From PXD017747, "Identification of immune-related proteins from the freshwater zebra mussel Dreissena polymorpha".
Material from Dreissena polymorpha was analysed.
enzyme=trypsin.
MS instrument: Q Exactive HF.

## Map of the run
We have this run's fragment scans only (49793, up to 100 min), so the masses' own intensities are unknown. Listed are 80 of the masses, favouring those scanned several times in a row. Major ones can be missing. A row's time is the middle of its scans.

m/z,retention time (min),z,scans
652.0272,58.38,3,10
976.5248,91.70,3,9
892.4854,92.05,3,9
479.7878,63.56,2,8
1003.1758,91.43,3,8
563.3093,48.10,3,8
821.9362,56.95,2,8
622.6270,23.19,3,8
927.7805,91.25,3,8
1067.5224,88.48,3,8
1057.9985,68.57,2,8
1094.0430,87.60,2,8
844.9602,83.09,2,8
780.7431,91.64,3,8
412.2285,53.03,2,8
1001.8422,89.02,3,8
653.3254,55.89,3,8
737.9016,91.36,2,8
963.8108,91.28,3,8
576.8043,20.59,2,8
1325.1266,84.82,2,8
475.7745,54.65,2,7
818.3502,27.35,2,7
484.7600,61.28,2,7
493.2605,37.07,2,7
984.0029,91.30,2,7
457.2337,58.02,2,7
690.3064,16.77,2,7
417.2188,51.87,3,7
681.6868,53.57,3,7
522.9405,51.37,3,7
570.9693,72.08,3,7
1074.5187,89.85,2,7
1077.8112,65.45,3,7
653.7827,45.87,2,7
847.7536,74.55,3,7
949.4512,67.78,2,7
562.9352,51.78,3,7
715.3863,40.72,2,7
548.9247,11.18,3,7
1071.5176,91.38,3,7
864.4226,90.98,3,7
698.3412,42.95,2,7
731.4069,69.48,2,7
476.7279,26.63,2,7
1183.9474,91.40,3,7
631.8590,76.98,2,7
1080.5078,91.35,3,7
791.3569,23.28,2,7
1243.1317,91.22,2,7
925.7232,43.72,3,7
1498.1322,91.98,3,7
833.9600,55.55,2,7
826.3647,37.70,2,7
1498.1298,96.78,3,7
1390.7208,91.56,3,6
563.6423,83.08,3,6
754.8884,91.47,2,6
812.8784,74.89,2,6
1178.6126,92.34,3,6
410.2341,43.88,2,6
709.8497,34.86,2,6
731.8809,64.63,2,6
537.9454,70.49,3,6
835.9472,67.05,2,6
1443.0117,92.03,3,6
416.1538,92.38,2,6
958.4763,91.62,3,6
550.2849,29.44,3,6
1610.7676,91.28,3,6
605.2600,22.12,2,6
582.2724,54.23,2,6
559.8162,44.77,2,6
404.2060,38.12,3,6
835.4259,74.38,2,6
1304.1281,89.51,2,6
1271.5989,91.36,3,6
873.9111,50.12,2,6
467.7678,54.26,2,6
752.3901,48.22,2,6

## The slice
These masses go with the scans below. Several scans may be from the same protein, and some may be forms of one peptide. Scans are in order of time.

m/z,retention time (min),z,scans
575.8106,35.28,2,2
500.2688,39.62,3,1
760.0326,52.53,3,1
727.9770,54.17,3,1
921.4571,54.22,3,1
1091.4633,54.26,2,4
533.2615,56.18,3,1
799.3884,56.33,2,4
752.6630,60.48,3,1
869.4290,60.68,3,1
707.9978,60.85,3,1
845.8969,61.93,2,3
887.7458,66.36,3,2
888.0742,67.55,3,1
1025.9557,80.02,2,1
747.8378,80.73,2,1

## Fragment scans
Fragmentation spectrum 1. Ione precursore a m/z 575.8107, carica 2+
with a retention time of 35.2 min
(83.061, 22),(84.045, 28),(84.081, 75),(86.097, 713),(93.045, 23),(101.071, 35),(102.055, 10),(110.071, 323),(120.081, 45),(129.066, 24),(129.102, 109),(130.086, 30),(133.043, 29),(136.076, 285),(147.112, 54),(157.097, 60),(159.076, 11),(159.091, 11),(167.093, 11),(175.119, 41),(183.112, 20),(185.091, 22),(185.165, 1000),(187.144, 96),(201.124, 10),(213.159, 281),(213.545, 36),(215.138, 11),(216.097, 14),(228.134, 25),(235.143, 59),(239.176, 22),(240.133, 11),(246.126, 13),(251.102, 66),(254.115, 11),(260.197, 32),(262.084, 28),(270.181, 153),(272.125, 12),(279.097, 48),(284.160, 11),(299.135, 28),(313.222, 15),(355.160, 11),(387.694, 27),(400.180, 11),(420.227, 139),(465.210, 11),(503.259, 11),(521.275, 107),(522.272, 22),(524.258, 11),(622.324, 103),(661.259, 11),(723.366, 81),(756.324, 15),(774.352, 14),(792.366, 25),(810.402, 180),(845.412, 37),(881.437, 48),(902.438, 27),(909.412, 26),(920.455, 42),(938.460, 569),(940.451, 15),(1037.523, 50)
Labelled peaks:
  147.112 y1 +K
  260.197 y2 +L
  420.227 y3 +C(+57.02)
  521.275 y4 +T
  622.324 y5 +T
  723.366 y6 +T
  810.402 y7 +S
  881.437 y8 +A
  938.460 y9 +G
  1037.523 y10 +V
  213.159 b2 +LV
  270.181 b3 +G
  129.102 y1-H2O
  130.086 y1-NH3
  503.259 y4-H2O
  920.455 y9-H2O
  185.165 a2
  101.071 internal GA-CO
  129.066 internal GA
  157.097 internal VG
  159.076 internal AS
  216.097 internal GAS
  228.134 internal VGA
  262.084 internal TC(+57.02)
  84.081 Imm-K-NH3
  86.097 Imm-L/I
  133.043 Imm-C(cam)
Sequences that fit:
1) LVGASTTTC(+57.02)LK (0.99)
Source protein: Sushi, von Willebrand factor type A, EGF and pentraxin domain-containing protein 1 (DPMN_082738, A0A9D3Y9T2)

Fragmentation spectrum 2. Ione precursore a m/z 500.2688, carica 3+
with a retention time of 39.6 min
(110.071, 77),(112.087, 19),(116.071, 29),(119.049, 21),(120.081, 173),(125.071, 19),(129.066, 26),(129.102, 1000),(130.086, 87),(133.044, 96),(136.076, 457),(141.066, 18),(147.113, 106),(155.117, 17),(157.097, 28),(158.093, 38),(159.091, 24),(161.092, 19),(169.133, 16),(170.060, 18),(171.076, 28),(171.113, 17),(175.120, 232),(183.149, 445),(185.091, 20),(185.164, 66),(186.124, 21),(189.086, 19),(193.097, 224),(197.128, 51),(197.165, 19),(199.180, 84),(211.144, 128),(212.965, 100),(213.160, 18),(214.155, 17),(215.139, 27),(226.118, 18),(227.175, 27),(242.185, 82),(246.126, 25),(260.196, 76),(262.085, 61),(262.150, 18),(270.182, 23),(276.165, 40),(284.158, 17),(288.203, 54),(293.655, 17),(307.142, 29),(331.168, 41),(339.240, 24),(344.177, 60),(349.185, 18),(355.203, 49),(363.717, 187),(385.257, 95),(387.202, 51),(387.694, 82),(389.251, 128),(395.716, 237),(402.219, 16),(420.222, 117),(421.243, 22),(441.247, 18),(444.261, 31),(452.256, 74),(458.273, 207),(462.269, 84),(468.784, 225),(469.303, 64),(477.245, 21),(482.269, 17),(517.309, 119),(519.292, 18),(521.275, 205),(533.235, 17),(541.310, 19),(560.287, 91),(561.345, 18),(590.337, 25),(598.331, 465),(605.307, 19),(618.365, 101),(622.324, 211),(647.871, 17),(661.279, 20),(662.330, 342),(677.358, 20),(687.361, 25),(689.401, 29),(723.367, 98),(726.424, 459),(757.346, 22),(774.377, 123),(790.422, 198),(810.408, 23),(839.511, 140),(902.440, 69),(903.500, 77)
Compared with scan 1, this peptide measures about 348.18 Da heavier. The peaks in common include scan 1's y1, y2, y3, y4, y5, y6 and y7. Moved by the same mass: that scan's b2 to 561.345 (b5 here), b3 to 618.365 (b6 here).
Labelled peaks:
  147.113 y1 +K
  260.196 y2 +L
  420.222 y3 +C(+57.02)
  521.275 y4 +T
  622.324 y5 +T
  723.367 y6 +T
  810.408 y7 +S
  349.185 b3 +GYK
  462.269 b4 +L
  561.345 b5 +V
  618.365 b6 +G
  689.401 b7 +A
  129.102 y1-H2O
  130.086 y1-NH3
  242.185 y2-H2O
  402.219 y3-H2O
  605.307 y5-NH3
  444.261 b4-H2O
  193.097 a2
  270.182 internal LVG
  133.044 Imm-C(cam)
  136.076 Imm-Y
Sequences that fit:
1) GYKLVGASTTTC(+57.02)LK (0.99)
Source protein: Sushi, von Willebrand factor type A, EGF and pentraxin domain-containing protein 1 (DPMN_082738, A0A9D3Y9T2)

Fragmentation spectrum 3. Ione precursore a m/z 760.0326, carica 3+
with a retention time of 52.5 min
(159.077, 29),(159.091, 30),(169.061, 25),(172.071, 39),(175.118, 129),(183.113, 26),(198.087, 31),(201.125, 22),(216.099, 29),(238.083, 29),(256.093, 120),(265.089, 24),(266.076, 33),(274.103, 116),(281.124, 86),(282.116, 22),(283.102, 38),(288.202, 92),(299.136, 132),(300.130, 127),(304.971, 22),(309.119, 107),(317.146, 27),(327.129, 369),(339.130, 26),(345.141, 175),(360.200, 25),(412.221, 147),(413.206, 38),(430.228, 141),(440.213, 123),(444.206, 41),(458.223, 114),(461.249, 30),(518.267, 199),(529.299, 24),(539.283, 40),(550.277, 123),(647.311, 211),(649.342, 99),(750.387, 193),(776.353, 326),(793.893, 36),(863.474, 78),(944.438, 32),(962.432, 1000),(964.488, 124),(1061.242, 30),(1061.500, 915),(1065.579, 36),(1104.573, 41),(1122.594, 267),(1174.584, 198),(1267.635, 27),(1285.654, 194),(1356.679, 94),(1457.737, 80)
Labelled peaks:
  175.118 y1 +R
  550.277 y4 +SC(+57.02)K
  649.342 y5 +V
  750.387 y6 +T
  863.474 y7 +L
  1065.579 y9 +TT
  1122.594 y10 +G
  1285.654 y11 +Y
  1356.679 y12 +A
  1457.737 y13 +T
  793.893 y14²⁺ +E
  172.071 b2 +NG
  300.130 b3 +Q
  1104.573 y10-H2O
  1267.635 y11-H2O
  282.116 b3-H2O
  283.102 b3-NH3
  299.136 internal QTS-H2O
  317.146 internal QTS
Sequences that fit:
1) NGQTSGFETAYGTTLTVSC(+57.02)KR (0.99)
Source protein: Sushi, von Willebrand factor type A, EGF and pentraxin domain-containing protein 1 (DPMN_082738, A0A9D3Y9T2)
Probably co-isolated: EGSAIVWEEGTGQR, 2+, precursor 759.86. Ions: b3 274.103, b4 345.141, y3 360.200, b5 458.223, y4 461.249, y5 518.267, y6 647.311, y7 776.353, y8 962.432, y9 1061.500, y10 1174.584

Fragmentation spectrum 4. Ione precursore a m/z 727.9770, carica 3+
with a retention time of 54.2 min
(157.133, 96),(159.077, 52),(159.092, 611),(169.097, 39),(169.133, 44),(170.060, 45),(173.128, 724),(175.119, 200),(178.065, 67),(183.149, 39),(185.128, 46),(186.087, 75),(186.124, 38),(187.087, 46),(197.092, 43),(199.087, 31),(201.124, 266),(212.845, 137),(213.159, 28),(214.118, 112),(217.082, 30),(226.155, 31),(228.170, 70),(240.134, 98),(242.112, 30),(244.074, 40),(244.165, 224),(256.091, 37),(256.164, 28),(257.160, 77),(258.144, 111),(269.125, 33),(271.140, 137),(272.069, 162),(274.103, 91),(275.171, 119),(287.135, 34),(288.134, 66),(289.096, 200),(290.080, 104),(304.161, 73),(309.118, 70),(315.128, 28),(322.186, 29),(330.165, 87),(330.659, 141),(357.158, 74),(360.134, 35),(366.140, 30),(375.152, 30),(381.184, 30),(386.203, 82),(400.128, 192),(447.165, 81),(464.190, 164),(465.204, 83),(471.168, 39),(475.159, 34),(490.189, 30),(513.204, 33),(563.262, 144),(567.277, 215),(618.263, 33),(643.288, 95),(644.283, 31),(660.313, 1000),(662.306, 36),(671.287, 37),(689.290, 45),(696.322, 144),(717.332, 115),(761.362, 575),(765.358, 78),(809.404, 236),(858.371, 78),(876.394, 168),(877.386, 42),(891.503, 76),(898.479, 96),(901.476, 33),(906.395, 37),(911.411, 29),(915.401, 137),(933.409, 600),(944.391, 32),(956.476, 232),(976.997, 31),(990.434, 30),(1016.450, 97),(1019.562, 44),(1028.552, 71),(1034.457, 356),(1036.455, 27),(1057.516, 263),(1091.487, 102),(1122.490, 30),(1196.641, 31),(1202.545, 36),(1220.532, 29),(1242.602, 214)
Labelled peaks:
  175.119 y1 +R
  304.161 y2 +E
  464.190 y3 +C(+57.02)
  563.262 y4 +V
  660.313 y5 +P
  330.659 y5²⁺
  761.362 y6 +T
  381.184 y6²⁺
  876.394 y7 +D
  933.409 y8 +G
  1034.457 y9 +T
  1220.532 y10 +W
  201.124 b2 +SI
  330.165 b3 +E
  490.189 b4 +C(+57.02)
  618.263 b5 +Q
  689.290 b6 +A
  287.135 y2-NH3
  447.165 y3-NH3
  643.288 y5-NH3
  858.371 y7-H2O
  915.401 y8-H2O
  1016.450 y9-H2O
  671.287 b6-H2O
  944.391 b9-H2O
  173.128 a2
  159.077 internal GT
  217.082 internal DT
  256.091 internal DGT-H2O
  272.069 internal EC(+57.02)-H2O
  274.103 internal DGT
  288.134 internal TW
  289.096 internal C(+57.02)Q
  290.080 internal EC(+57.02)
  315.128 internal QAD
  357.158 internal PVC(+57.02)
  360.134 internal C(+57.02)QA
  375.152 internal TGDT
  475.159 internal C(+57.02)QAD
  159.092 Imm-W
Sequences that fit:
1) SIEC(+57.02)QADGTWTGDTPVC(+57.02)ER (0.99)
Source protein: Sushi, von Willebrand factor type A, EGF and pentraxin domain-containing protein 1 (DPMN_082738, A0A9D3Y9T2)
Probably co-isolated: VNGQTFLEYEQK, 2+, precursor 728.36. Ions: b2 214.118, b3 271.140, y2 275.171, y4 567.277, y5 696.322, y6 809.404, y7 956.476, y8 1057.516, y10 1242.602

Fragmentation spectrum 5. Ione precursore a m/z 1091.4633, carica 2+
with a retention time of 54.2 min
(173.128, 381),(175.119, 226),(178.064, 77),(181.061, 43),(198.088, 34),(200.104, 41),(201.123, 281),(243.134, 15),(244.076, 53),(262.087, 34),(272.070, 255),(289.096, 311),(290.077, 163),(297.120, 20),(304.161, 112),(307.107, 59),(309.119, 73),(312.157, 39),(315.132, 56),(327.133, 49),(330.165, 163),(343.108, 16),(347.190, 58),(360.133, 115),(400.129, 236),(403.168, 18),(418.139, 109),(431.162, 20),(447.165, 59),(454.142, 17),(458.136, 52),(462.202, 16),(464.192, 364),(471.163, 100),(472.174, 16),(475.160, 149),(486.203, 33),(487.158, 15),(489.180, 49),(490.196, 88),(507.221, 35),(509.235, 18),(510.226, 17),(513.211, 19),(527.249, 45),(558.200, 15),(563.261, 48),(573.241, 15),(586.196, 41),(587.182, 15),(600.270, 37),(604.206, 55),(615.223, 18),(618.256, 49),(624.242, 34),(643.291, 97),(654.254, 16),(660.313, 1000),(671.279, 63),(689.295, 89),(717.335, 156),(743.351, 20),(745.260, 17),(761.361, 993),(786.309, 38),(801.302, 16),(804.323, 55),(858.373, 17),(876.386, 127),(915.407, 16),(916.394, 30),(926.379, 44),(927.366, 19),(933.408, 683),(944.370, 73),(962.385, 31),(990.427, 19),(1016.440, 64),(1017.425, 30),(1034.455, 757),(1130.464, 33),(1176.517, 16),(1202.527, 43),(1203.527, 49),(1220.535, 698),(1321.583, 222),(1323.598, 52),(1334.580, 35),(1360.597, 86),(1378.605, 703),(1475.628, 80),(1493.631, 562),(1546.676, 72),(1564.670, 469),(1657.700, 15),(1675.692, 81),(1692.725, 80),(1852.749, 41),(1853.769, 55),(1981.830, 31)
The same neutral mass as scan 4, at another charge and at about the same time. Shared peaks include scan 4's y3, y4, y5, y6, y7, y8, y9 and y10.
Labelled peaks:
  175.119 y1 +R
  304.161 y2 +E
  464.192 y3 +C(+57.02)
  563.261 y4 +V
  660.313 y5 +P
  761.361 y6 +T
  876.386 y7 +D
  933.408 y8 +G
  1034.455 y9 +T
  1220.535 y10 +W
  1321.583 y11 +T
  1378.605 y12 +G
  1493.631 y13 +D
  1564.670 y14 +A
  1692.725 y15 +Q
  1852.749 y16 +C(+57.02)
  201.123 b2 +SI
  330.165 b3 +E
  490.196 b4 +C(+57.02)
  618.256 b5 +Q
  689.295 b6 +A
  804.323 b7 +D
  962.385 b9 +GT
  447.165 y3-NH3
  643.291 y5-NH3
  743.351 y6-H2O
  858.373 y7-H2O
  915.407 y8-H2O
  1016.440 y9-H2O
  1017.425 y9-NH3
  1202.527 y10-H2O
  1360.597 y12-H2O
  1475.628 y13-H2O
  1675.692 y15-NH3
  312.157 b3-H2O
  671.279 b6-H2O
  786.309 b7-H2O
  944.370 b9-H2O
  1130.464 b10-H2O
  173.128 a2
  462.202 a4
  200.104 internal QA
  243.134 internal IE
  289.096 internal C(+57.02)Q
  315.132 internal QAD
  360.133 internal C(+57.02)QA
  400.129 internal EC(+57.02)Q-H2O
  418.139 internal EC(+57.02)Q
  475.160 internal C(+57.02)QAD
  486.203 internal PVC(+57.02)E
  1203.527 y10-H2O 13C
Sequences that fit:
1) SIEC(+57.02)QADGTWTGDTPVC(+57.02)ER (0.99)
Source protein: Sushi, von Willebrand factor type A, EGF and pentraxin domain-containing protein 1 (DPMN_082738, A0A9D3Y9T2)

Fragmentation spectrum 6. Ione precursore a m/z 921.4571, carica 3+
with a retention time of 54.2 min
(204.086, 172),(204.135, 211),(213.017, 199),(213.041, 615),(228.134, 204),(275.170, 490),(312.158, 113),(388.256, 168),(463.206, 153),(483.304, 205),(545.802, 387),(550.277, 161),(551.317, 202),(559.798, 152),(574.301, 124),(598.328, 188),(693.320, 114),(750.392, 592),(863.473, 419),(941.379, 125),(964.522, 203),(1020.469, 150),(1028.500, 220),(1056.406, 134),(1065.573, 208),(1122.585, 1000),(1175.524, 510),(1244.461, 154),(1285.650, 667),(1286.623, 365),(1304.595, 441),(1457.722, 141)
Labelled peaks:
  550.277 y4
  750.392 y6 +TV
  863.473 y7 +L
  964.522 y8 +T
  1065.573 y9 +T
  1122.585 y10 +G
  1285.650 y11 +Y
  1457.722 y13 +TA
  228.134 b2 +LN
  483.304 b4 +VR
  598.328 b5 +N(+0.98)
  1028.500 b10
  1286.623 b12-H2O
Sequences that fit:
1) LNVRN(+0.98)GQTSGFETAYGTTLTVSC(+57.02)KR via the M+1 peak (0.90)
Source protein: Sushi, von Willebrand factor type A, EGF and pentraxin domain-containing protein 1 (DPMN_082738, A0A9D3Y9T2)

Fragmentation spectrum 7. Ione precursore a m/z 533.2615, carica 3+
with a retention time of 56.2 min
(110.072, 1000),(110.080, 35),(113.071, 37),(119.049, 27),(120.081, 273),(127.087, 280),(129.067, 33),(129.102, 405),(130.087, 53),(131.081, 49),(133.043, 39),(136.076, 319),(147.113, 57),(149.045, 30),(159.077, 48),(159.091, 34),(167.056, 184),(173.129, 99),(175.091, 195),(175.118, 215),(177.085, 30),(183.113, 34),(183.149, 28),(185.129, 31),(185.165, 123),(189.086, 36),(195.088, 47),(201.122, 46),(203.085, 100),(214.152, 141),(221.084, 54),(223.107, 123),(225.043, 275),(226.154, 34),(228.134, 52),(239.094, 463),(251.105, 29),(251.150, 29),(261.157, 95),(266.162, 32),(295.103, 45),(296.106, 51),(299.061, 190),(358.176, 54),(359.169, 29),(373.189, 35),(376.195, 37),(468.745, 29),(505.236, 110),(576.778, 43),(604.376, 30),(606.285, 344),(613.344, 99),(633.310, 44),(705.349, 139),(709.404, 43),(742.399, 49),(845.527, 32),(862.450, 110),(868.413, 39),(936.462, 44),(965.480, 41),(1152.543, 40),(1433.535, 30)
Labelled peaks:
  175.118 y1 +R
  376.195 y3 +NS
  505.236 y4 +E
  606.285 y5 +T
  705.349 y6 +V
  868.413 y7 +Y
  965.480 y8 +P
  373.189 b3 +LVC(+57.02)
  633.310 b5 +YP
  359.169 y3-NH3
  185.165 a2
  358.176 internal YPP
  133.043 Imm-C(cam)
  136.076 Imm-Y
Sequences that fit:
1) LVC(+57.02)YPPYVTENSR (0.99)
Source protein: Sushi, von Willebrand factor type A, EGF and pentraxin domain-containing protein 1 (DPMN_082738, A0A9D3Y9T2)

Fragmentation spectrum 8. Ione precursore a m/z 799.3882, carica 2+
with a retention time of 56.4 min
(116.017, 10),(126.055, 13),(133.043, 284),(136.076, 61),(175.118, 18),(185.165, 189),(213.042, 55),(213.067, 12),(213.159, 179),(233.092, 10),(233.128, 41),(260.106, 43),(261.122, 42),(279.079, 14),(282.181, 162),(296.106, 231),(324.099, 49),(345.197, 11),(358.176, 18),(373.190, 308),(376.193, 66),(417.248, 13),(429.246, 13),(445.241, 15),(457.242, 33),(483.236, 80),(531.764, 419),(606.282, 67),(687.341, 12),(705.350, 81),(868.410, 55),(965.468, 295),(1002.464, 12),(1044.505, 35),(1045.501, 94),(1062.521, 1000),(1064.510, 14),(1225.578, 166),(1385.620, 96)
Same neutral mass as scan 7, at another charge and at about the same time. Recurring here: scan 7's b3, y1, y3, y5, y6, y7 and y8.
Labelled peaks:
  175.118 y1 +R
  376.193 y3 +NS
  606.282 y5 +TE
  705.350 y6 +V
  868.410 y7 +Y
  965.468 y8 +P
  483.236 y8²⁺
  1062.521 y9 +P
  531.764 y9²⁺
  1225.578 y10 +Y
  1385.620 y11 +C(+57.02)
  213.159 b2 +LV
  373.190 b3 +C(+57.02)
  687.341 y6-H2O
  1044.505 y9-H2O
  1045.501 y9-NH3
  185.165 a2
  345.197 a3
  233.128 internal YP-CO
  260.106 internal VC(+57.02)
  261.122 internal YP
  296.106 internal C(+57.02)Y-CO
  324.099 internal C(+57.02)Y
  358.176 internal YPP
  457.242 internal PPYV
  133.043 Imm-C(cam)
  136.076 Imm-Y
Sequences that fit:
1) LVC(+57.02)YPPYVTENSR (0.99)
Source protein: Sushi, von Willebrand factor type A, EGF and pentraxin domain-containing protein 1 (DPMN_082738, A0A9D3Y9T2)

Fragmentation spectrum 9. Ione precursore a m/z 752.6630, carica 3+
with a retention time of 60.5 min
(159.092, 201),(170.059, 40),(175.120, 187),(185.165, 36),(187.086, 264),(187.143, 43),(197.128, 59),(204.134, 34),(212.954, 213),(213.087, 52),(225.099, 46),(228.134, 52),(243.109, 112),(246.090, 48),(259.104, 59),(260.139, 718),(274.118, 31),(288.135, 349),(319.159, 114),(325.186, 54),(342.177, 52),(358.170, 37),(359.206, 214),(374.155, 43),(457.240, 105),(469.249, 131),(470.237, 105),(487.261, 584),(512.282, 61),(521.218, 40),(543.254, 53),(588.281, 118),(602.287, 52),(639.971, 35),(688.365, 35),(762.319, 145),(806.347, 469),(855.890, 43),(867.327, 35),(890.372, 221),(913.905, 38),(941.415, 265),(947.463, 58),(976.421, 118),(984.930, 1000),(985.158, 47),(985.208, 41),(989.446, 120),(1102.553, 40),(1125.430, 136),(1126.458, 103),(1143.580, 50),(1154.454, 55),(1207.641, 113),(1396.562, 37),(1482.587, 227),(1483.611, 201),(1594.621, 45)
Labelled peaks:
  175.120 y1 +R
  359.206 y3 +PS
  487.261 y4 +Q
  602.287 y5 +D
  762.319 y6 +C(+57.02)
  890.372 y7 +Q
  989.446 y8 +V
  806.347 y13²⁺
  855.890 y14²⁺ +V
  941.415 y16²⁺ +GN
  984.930 y17²⁺ +S
  288.135 b2 +TW
  1154.454 b10
  342.177 y3-NH3
  469.249 y4-H2O
  470.237 y4-NH3
  543.254 y9-NH3²⁺
  1396.562 y11-NH3
  976.421 y17-NH3²⁺
  260.139 a2
  1126.458 a10
  197.128 internal VP
  228.134 internal VQ
  259.104 internal SGN
  274.118 internal WS
  358.170 internal SGNV
  159.092 Imm-W
Sequences that fit:
1) TWSGNVPTC(+57.02)ELVQC(+57.02)DQPSR with a sodium ion in place of a proton (+21.982 Da) (unlocalised) (0.90)
Source protein: Sushi, von Willebrand factor type A, EGF and pentraxin domain-containing protein 1 (DPMN_082738, A0A9D3Y9T2)

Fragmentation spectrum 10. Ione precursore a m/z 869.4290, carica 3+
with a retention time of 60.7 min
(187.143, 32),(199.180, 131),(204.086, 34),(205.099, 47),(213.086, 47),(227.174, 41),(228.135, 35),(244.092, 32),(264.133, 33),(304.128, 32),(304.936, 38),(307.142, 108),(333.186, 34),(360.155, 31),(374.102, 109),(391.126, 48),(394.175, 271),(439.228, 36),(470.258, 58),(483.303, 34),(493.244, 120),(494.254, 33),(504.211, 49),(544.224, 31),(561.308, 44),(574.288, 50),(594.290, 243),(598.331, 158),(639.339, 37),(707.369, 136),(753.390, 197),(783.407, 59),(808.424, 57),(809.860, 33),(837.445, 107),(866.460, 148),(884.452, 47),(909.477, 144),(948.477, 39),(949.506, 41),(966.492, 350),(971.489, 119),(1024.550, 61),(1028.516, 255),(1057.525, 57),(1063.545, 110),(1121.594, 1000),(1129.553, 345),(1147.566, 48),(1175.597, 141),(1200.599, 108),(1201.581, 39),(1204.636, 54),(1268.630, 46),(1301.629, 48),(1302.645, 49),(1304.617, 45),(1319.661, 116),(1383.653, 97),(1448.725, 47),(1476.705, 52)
Labelled peaks:
  307.142 y2 +C(+57.02)K
  394.175 y3 +S
  493.244 y4 +V
  594.290 y5 +T
  707.369 y6 +L
  808.424 y7 +T
  909.477 y8 +T
  966.492 y9 +G
  1129.553 y10 +Y
  1200.599 y11 +A
  1301.629 y12 +T
  228.135 b2 +LN
  483.303 b4 +VR
  598.331 b5 +N(+0.98)
  783.407 b7 +GQ
  884.452 b8 +T
  971.489 b9 +S
  1028.516 b10 +G
  1175.597 b11 +F
  1304.617 b12 +E
  1476.705 b14 +TA
  948.477 y9-H2O
  866.460 b8-H2O
  205.099 internal GF
Sequences that fit:
1) LNVRN(+0.98)GQTSGFETAYGTTLTVSC(+57.02)K via the M+1 peak (0.90)
Source protein: Sushi, von Willebrand factor type A, EGF and pentraxin domain-containing protein 1 (DPMN_082738, A0A9D3Y9T2)

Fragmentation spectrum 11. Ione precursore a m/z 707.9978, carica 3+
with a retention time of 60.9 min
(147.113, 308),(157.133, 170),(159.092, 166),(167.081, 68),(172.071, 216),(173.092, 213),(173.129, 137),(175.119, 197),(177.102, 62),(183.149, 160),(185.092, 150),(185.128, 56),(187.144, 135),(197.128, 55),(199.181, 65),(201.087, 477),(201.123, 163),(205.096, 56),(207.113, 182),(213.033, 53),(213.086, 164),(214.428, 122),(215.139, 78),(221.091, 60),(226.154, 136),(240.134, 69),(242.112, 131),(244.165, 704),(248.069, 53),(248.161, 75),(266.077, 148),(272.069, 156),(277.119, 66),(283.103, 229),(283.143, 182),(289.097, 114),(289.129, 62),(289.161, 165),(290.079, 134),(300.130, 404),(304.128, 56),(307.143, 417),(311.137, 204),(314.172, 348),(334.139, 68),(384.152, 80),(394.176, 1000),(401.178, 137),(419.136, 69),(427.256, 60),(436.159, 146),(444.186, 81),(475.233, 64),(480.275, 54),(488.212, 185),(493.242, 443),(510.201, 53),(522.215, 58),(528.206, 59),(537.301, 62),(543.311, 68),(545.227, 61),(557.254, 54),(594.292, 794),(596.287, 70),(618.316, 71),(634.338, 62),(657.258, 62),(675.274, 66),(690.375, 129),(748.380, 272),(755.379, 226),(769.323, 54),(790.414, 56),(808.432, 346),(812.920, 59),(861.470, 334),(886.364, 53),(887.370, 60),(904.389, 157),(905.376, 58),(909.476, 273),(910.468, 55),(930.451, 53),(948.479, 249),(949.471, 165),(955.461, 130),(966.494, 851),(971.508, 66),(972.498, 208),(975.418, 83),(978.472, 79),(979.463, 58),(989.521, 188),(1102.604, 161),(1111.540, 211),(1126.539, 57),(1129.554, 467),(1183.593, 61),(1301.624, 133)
Compared with scan 3, the neutral mass is about 156.10 Da lighter. The peaks in common include scan 3's b2 and b3. Moved by the same mass: scan 3's y4 to 394.176 (y3 here), y5 to 493.242 (y4 here), y6 to 594.292 (y5 here), y9 to 909.476 (y8 here), y10 to 966.494 (y9 here).
Labelled peaks:
  147.113 y1 +K
  307.143 y2 +C(+57.02)
  394.176 y3 +S
  493.242 y4 +V
  594.292 y5 +T
  808.432 y7 +TL
  909.476 y8 +T
  966.494 y9 +G
  1129.554 y10 +Y
  1301.624 y12 +TA
  172.071 b2 +NG
  300.130 b3 +Q
  401.178 b4 +T
  488.212 b5 +S
  545.227 b6 +G
  475.233 y4-H2O
  790.414 y7-H2O
  948.479 y9-H2O
  949.471 y9-NH3
  1111.540 y10-H2O
  283.103 b3-NH3
  384.152 b4-NH3
  528.206 b6-NH3
  675.274 b7-NH3
  904.389 b9-H2O
  905.376 b9-NH3
  975.418 b10-H2O
  173.092 internal TA
  173.129 internal TV-CO
  177.102 internal GF-CO
  187.144 internal TL-CO
  197.128 internal TL-H2O
  201.123 internal TV
  205.096 internal GF
  215.139 internal TL
  221.091 internal YG
  248.069 internal SC(+57.02)
  277.119 internal FE
  334.139 internal GFE
Sequences that fit:
1) NGQTSGFETAYGTTLTVSC(+57.02)K (0.99)
Source protein: Sushi, von Willebrand factor type A, EGF and pentraxin domain-containing protein 1 (DPMN_082738, A0A9D3Y9T2)

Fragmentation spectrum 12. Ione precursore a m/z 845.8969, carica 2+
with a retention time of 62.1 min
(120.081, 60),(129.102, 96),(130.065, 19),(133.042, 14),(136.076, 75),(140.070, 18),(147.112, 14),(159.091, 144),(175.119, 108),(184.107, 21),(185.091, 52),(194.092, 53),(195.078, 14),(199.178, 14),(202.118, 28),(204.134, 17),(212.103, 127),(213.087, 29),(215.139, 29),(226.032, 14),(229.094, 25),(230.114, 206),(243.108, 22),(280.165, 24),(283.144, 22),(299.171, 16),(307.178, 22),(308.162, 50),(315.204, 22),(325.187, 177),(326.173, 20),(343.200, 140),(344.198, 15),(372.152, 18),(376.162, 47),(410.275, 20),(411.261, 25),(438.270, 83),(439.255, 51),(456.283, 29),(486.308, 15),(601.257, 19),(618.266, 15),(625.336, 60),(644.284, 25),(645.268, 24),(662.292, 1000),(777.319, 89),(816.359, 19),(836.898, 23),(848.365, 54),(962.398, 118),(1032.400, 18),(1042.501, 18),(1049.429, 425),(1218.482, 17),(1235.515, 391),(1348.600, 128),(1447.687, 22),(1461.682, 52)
Labelled peaks:
  175.119 y1 +R
  662.292 y5
  777.319 y6 +D
  848.365 y7 +A
  962.398 y8 +N
  1049.429 y9 +S
  1235.515 y10 +W
  618.266 y10²⁺
  1348.600 y11 +L
  1461.682 y12 +L
  230.114 b2 +QT
  343.200 b3 +L
  456.283 b4 +L
  644.284 y5-H2O
  645.268 y5-NH3
  1032.400 y9-NH3
  1218.482 y10-NH3
  212.103 b2-H2O
  213.087 b2-NH3
  325.187 b3-H2O
  326.173 b3-NH3
  438.270 b4-H2O
  439.255 b4-NH3
  625.336 b5-NH3
  202.118 a2
  315.204 a3
  836.898 parent-H2O²⁺
  215.139 internal TL
  133.042 Imm-C(cam)
  159.091 Imm-W
Sequences that fit:
1) QTLLWSNADPTC(+57.02)ER (0.99)
Source protein: Sushi, von Willebrand factor type A, EGF and pentraxin domain-containing protein 1 (DPMN_082738, A0A9D3Y9T2)

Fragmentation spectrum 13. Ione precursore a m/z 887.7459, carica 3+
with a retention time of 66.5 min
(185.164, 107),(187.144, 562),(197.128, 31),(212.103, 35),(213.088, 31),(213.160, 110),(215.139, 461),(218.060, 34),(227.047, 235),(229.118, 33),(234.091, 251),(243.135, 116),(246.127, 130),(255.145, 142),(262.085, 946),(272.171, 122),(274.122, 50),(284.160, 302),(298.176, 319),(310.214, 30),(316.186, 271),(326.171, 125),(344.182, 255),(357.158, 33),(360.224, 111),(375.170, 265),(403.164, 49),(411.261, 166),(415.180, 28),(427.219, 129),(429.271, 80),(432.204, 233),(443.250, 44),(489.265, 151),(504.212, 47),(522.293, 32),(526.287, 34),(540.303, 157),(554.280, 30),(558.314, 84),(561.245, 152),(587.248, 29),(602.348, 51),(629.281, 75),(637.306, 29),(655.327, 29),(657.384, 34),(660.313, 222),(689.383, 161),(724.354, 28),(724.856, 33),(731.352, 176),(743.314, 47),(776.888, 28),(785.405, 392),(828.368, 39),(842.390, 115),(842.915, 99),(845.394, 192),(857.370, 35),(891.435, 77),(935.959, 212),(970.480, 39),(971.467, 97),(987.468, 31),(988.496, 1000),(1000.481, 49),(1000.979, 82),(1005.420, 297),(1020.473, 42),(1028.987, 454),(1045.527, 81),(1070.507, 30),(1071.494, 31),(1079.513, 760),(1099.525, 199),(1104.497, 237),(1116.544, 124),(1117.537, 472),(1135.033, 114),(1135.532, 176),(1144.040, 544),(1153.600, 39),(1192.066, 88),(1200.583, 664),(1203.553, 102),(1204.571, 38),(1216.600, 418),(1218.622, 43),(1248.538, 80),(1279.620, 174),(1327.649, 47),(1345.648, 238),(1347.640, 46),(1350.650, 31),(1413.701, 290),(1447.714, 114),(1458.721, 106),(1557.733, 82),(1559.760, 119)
Labelled peaks:
  272.171 y2 +PR
  432.204 y3 +C(+57.02)
  561.245 y4 +E
  660.313 y5 +V
  731.352 y6 +A
  845.394 y7 +N
  1005.420 y8 +C(+57.02)
  1104.497 y9 +V
  1203.553 y10 +V
  1413.701 y12 +PI
  785.405 y13²⁺ +R
  842.915 y14²⁺ +D
  935.959 y15²⁺ +W
  1000.481 y16²⁺ +E
  1028.987 y17²⁺ +G
  1079.513 y18²⁺ +T
  1144.040 y19²⁺ +E
  1200.583 y20²⁺ +L
  262.085 b2 +TC(+57.02)
  375.170 b3 +L
  504.212 b4 +E
  1248.538 b10
  1557.733 b13 +PIV
  255.145 y2-NH3
  415.180 y3-NH3
  828.368 y7-NH3
  776.888 y13-NH3²⁺
  1020.473 y17-NH3²⁺
  1070.507 y18-H2O²⁺
  1135.033 y19-H2O²⁺
  1135.532 y19-NH3²⁺
  1192.066 y20-NH3²⁺
  357.158 b3-H2O
  587.248 b5-H2O
  234.091 a2
  185.164 internal IV-CO
  213.160 internal IV
  215.139 internal LE-CO
  229.118 internal VE
  243.135 internal LE
  246.127 internal C(+57.02)L-CO
  274.122 internal C(+57.02)L
  310.214 internal PIV
  326.171 internal LET-H2O
  344.182 internal LET
  403.164 internal C(+57.02)LE
  1000.979 y16²⁺ 13C
Sequences that fit:
1) TC(+57.02)LETGEWDRPIVVC(+57.02)NAVEC(+57.02)PR (0.99)
Source protein: Sushi, von Willebrand factor type A, EGF and pentraxin domain-containing protein 1 (DPMN_082738, A0A9D3Y9T2)

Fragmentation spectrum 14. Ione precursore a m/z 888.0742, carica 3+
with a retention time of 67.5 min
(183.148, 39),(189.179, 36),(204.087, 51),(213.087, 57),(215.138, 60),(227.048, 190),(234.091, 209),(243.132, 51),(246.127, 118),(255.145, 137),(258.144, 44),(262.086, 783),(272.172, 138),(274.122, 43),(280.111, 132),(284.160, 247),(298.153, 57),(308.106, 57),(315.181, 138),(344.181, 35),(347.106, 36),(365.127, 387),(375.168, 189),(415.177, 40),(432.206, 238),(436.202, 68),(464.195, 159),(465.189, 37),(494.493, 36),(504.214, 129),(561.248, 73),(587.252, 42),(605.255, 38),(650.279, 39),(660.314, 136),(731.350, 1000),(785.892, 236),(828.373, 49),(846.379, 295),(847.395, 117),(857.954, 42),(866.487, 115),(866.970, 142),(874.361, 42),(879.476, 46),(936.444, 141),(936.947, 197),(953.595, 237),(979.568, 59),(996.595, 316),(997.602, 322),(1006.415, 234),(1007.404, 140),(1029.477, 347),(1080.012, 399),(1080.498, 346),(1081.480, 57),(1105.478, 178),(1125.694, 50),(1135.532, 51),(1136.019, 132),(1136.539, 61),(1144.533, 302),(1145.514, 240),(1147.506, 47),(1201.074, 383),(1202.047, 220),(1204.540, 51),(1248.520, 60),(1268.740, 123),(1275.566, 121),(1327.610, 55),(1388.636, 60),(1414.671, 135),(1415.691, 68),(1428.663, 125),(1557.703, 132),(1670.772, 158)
Relative to scan 13, this peptide measures about 0.98 Da heavier. Recurring here: that scan's b3, b4, b10, y2, y3, y4, y5 and y6. Moved by the same mass: scan 13's y7 to 846.379, y8 to 1006.415, y9 to 1105.478, y10 to 1204.540, y12 to 1414.671.
Labelled peaks:
  272.172 y2 +PR
  432.206 y3 +C(+57.02)
  561.248 y4 +E
  660.314 y5 +V
  731.350 y6 +A
  846.379 y7 +N(+0.98)
  1006.415 y8 +C(+57.02)
  1105.478 y9 +V
  1204.540 y10 +V
  1414.671 y12 +PI
  785.892 y13²⁺ +R
  936.444 y15²⁺ +WD
  1029.477 y17²⁺ +GE
  1080.012 y18²⁺ +T
  1144.533 y19²⁺ +E
  1201.074 y20²⁺ +L
  262.086 b2 +TC(+57.02)
  375.168 b3 +L
  504.214 b4 +E
  605.255 b5 +T
  1248.520 b10
  255.145 y2-NH3
  415.177 y3-NH3
  828.373 y7-H2O
  1135.532 y19-H2O²⁺
  1136.019 y19-NH3²⁺
  587.252 b5-H2O
  234.091 a2
  215.138 internal LE-CO
  243.132 internal LE
  246.127 internal C(+57.02)L-CO
  274.122 internal C(+57.02)L
  344.181 internal LET
  936.947 y15²⁺ 13C
Sequences that fit:
1) TC(+57.02)LETGEWDRPIVVC(+57.02)N(+0.98)AVEC(+57.02)PR (0.99)
Source protein: Sushi, von Willebrand factor type A, EGF and pentraxin domain-containing protein 1 (DPMN_082738, A0A9D3Y9T2)

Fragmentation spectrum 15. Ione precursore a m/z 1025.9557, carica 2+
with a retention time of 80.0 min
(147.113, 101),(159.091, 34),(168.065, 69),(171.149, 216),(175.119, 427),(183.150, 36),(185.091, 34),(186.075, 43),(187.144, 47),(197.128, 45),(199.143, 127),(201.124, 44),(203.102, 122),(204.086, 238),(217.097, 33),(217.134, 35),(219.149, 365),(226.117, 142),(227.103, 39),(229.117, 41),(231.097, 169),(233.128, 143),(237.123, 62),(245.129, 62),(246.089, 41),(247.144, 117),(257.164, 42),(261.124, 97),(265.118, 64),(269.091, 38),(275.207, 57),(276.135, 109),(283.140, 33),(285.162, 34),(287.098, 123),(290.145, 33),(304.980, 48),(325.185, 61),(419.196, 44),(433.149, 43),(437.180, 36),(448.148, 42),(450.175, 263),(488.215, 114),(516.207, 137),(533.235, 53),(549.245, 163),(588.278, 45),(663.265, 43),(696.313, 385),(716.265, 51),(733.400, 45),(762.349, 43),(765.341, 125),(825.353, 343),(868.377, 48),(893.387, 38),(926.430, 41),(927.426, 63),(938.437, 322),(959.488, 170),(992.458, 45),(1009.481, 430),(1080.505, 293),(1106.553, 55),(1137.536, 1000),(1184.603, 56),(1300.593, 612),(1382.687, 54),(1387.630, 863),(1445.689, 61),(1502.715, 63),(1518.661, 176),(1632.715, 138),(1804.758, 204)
Labelled peaks:
  175.119 y1 +R
  290.145 y2 +D
  450.175 y3 +C(+57.02)
  549.245 y4 +V
  696.313 y5 +F
  825.353 y6 +E
  938.437 y7 +I
  1009.481 y8 +A
  1080.505 y9 +A
  1137.536 y10 +G
  1300.593 y11 +Y
  1387.630 y12 +S
  1518.661 y13 +M
  1632.715 y14 +N
  1804.758 y16 +GD
  247.144 b2 +FV
  419.196 b4 +GD
  533.235 b5 +N
  433.149 y3-NH3
  992.458 y8-NH3
  516.207 b5-NH3
  219.149 a2
  246.089 internal NM
  287.098 internal GDN
  448.148 internal DNMS
Sequences that fit:
1) FVGDNMSYGAAIEFVC(+57.02)DR (0.99)
Source protein: Sushi, von Willebrand factor type A, EGF and pentraxin domain-containing protein 1 (DPMN_082738, A0A9D3Y9T2)

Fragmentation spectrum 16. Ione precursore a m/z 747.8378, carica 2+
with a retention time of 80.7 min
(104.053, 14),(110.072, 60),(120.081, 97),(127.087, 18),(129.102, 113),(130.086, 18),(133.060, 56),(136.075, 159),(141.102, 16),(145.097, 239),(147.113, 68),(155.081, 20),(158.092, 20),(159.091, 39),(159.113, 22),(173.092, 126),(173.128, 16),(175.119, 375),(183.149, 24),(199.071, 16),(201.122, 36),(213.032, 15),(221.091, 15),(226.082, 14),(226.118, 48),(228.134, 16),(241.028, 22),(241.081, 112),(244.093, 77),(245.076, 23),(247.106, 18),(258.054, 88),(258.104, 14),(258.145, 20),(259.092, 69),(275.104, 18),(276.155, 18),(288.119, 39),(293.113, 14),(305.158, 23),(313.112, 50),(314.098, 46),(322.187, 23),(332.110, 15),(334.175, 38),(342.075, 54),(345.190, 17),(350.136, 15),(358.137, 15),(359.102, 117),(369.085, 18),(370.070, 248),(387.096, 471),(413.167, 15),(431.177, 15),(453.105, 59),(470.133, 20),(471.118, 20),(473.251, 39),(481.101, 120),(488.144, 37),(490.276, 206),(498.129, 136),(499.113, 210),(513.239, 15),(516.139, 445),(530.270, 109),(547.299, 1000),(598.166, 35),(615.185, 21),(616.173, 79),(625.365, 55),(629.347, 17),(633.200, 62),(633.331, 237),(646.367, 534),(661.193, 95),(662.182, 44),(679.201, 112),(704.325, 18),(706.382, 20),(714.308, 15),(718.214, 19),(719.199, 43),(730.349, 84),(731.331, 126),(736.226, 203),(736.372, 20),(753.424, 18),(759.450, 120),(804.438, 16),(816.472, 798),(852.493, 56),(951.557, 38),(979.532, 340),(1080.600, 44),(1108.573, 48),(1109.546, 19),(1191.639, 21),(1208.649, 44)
Labelled peaks:
  175.119 y1 +R
  322.187 y2 +F
  490.276 y4 +PA
  547.299 y5 +G
  646.367 y6 +V
  759.450 y7 +L
  816.472 y8 +G
  979.532 y9 +Y
  1108.573 y10 +E
  258.054 b2 +C(+57.02)N(-17.03)
  387.096 b3 +E
  516.139 b4 +E
  679.201 b5 +Y
  736.226 b6 +G
  158.092 y1-NH3
  305.158 y2-NH3
  473.251 y4-NH3
  530.270 y5-NH3
  241.028 b2-NH3
  369.085 b3-H2O
  370.070 b3-NH3
  498.129 b4-H2O
  499.113 b4-NH3
  661.193 b5-H2O
  662.182 b5-NH3
  718.214 b6-H2O
  719.199 b6-NH3
  359.102 a3
  488.144 a4
  127.087 internal GP-CO
  155.081 internal GP
  221.091 internal YG
  226.118 internal GPA
  241.081 internal EE-H2O
  259.092 internal EE
  275.104 internal EY-H2O
  293.113 internal EY
  334.175 internal YGL
  350.136 internal EYG
  120.081 Imm-F
  136.075 Imm-Y
Sequences that fit:
1) C(+57.02)N(-17.03)EEYGLVGPAFR (0.75)
Source protein: Sushi, von Willebrand factor type A, EGF and pentraxin domain-containing protein 1 (DPMN_082738, A0A9D3Y9T2), if the peptide is right

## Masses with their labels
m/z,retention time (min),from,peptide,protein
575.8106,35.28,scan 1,LVGASTTTC(+57.02)LK,"Sushi, von Willebrand factor type A, EGF and pentraxin domain-containing protein 1 (A0A9D3Y9T2)"
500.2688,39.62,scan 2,GYKLVGASTTTC(+57.02)LK,"Sushi, von Willebrand factor type A, EGF and pentraxin domain-containing protein 1 (A0A9D3Y9T2)"
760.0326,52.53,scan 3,NGQTSGFETAYGTTLTVSC(+57.02)KR,"Sushi, von Willebrand factor type A, EGF and pentraxin domain-containing protein 1 (A0A9D3Y9T2)"
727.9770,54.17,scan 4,SIEC(+57.02)QADGTWTGDTPVC(+57.02)ER,"Sushi, von Willebrand factor type A, EGF and pentraxin domain-containing protein 1 (A0A9D3Y9T2)"
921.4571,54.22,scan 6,LNVRN(+0.98)GQTSGFETAYGTTLTVSC(+57.02)KR via the M+1 peak,"Sushi, von Willebrand factor type A, EGF and pentraxin domain-containing protein 1 (A0A9D3Y9T2)"
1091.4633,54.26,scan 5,SIEC(+57.02)QADGTWTGDTPVC(+57.02)ER,"Sushi, von Willebrand factor type A, EGF and pentraxin domain-containing protein 1 (A0A9D3Y9T2)"
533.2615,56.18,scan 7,LVC(+57.02)YPPYVTENSR,"Sushi, von Willebrand factor type A, EGF and pentraxin domain-containing protein 1 (A0A9D3Y9T2)"
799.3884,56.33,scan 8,LVC(+57.02)YPPYVTENSR,"Sushi, von Willebrand factor type A, EGF and pentraxin domain-containing protein 1 (A0A9D3Y9T2)"
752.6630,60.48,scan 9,"TWSGNVPTC(+57.02)ELVQC(+57.02)DQPSR and a sodium ion in place of a proton (+21.982 Da), position not fixed by the fragments","Sushi, von Willebrand factor type A, EGF and pentraxin domain-containing protein 1 (A0A9D3Y9T2)"
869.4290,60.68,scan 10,LNVRN(+0.98)GQTSGFETAYGTTLTVSC(+57.02)K via the M+1 peak,"Sushi, von Willebrand factor type A, EGF and pentraxin domain-containing protein 1 (A0A9D3Y9T2)"
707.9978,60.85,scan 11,NGQTSGFETAYGTTLTVSC(+57.02)K,"Sushi, von Willebrand factor type A, EGF and pentraxin domain-containing protein 1 (A0A9D3Y9T2)"
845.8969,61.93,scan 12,QTLLWSNADPTC(+57.02)ER,"Sushi, von Willebrand factor type A, EGF and pentraxin domain-containing protein 1 (A0A9D3Y9T2)"
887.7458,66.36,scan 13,TC(+57.02)LETGEWDRPIVVC(+57.02)NAVEC(+57.02)PR,"Sushi, von Willebrand factor type A, EGF and pentraxin domain-containing protein 1 (A0A9D3Y9T2)"
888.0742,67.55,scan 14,TC(+57.02)LETGEWDRPIVVC(+57.02)N(+0.98)AVEC(+57.02)PR,"Sushi, von Willebrand factor type A, EGF and pentraxin domain-containing protein 1 (A0A9D3Y9T2)"
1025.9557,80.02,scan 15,FVGDNMSYGAAIEFVC(+57.02)DR,"Sushi, von Willebrand factor type A, EGF and pentraxin domain-containing protein 1 (A0A9D3Y9T2)"
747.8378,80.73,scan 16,C(+57.02)N(-17.03)EEYGLVGPAFR (uncertain),"Sushi, von Willebrand factor type A, EGF and pentraxin domain-containing protein 1 (A0A9D3Y9T2), if the peptide is right"

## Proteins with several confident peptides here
- Scans 1, 2, 3, 4, 5, 6, 7, 8, 9, 10, 11, 12, 13, 14 and 15: 12 peptides of Sushi, von Willebrand factor type A, EGF and pentraxin domain-containing protein 1 (DPMN_082738, A0A9D3Y9T2). These scans cover residues 2309-2327, 2363-2423, 2533-2582 and 2712-2725 of its 3661 residues. Scan 16 may belong here too.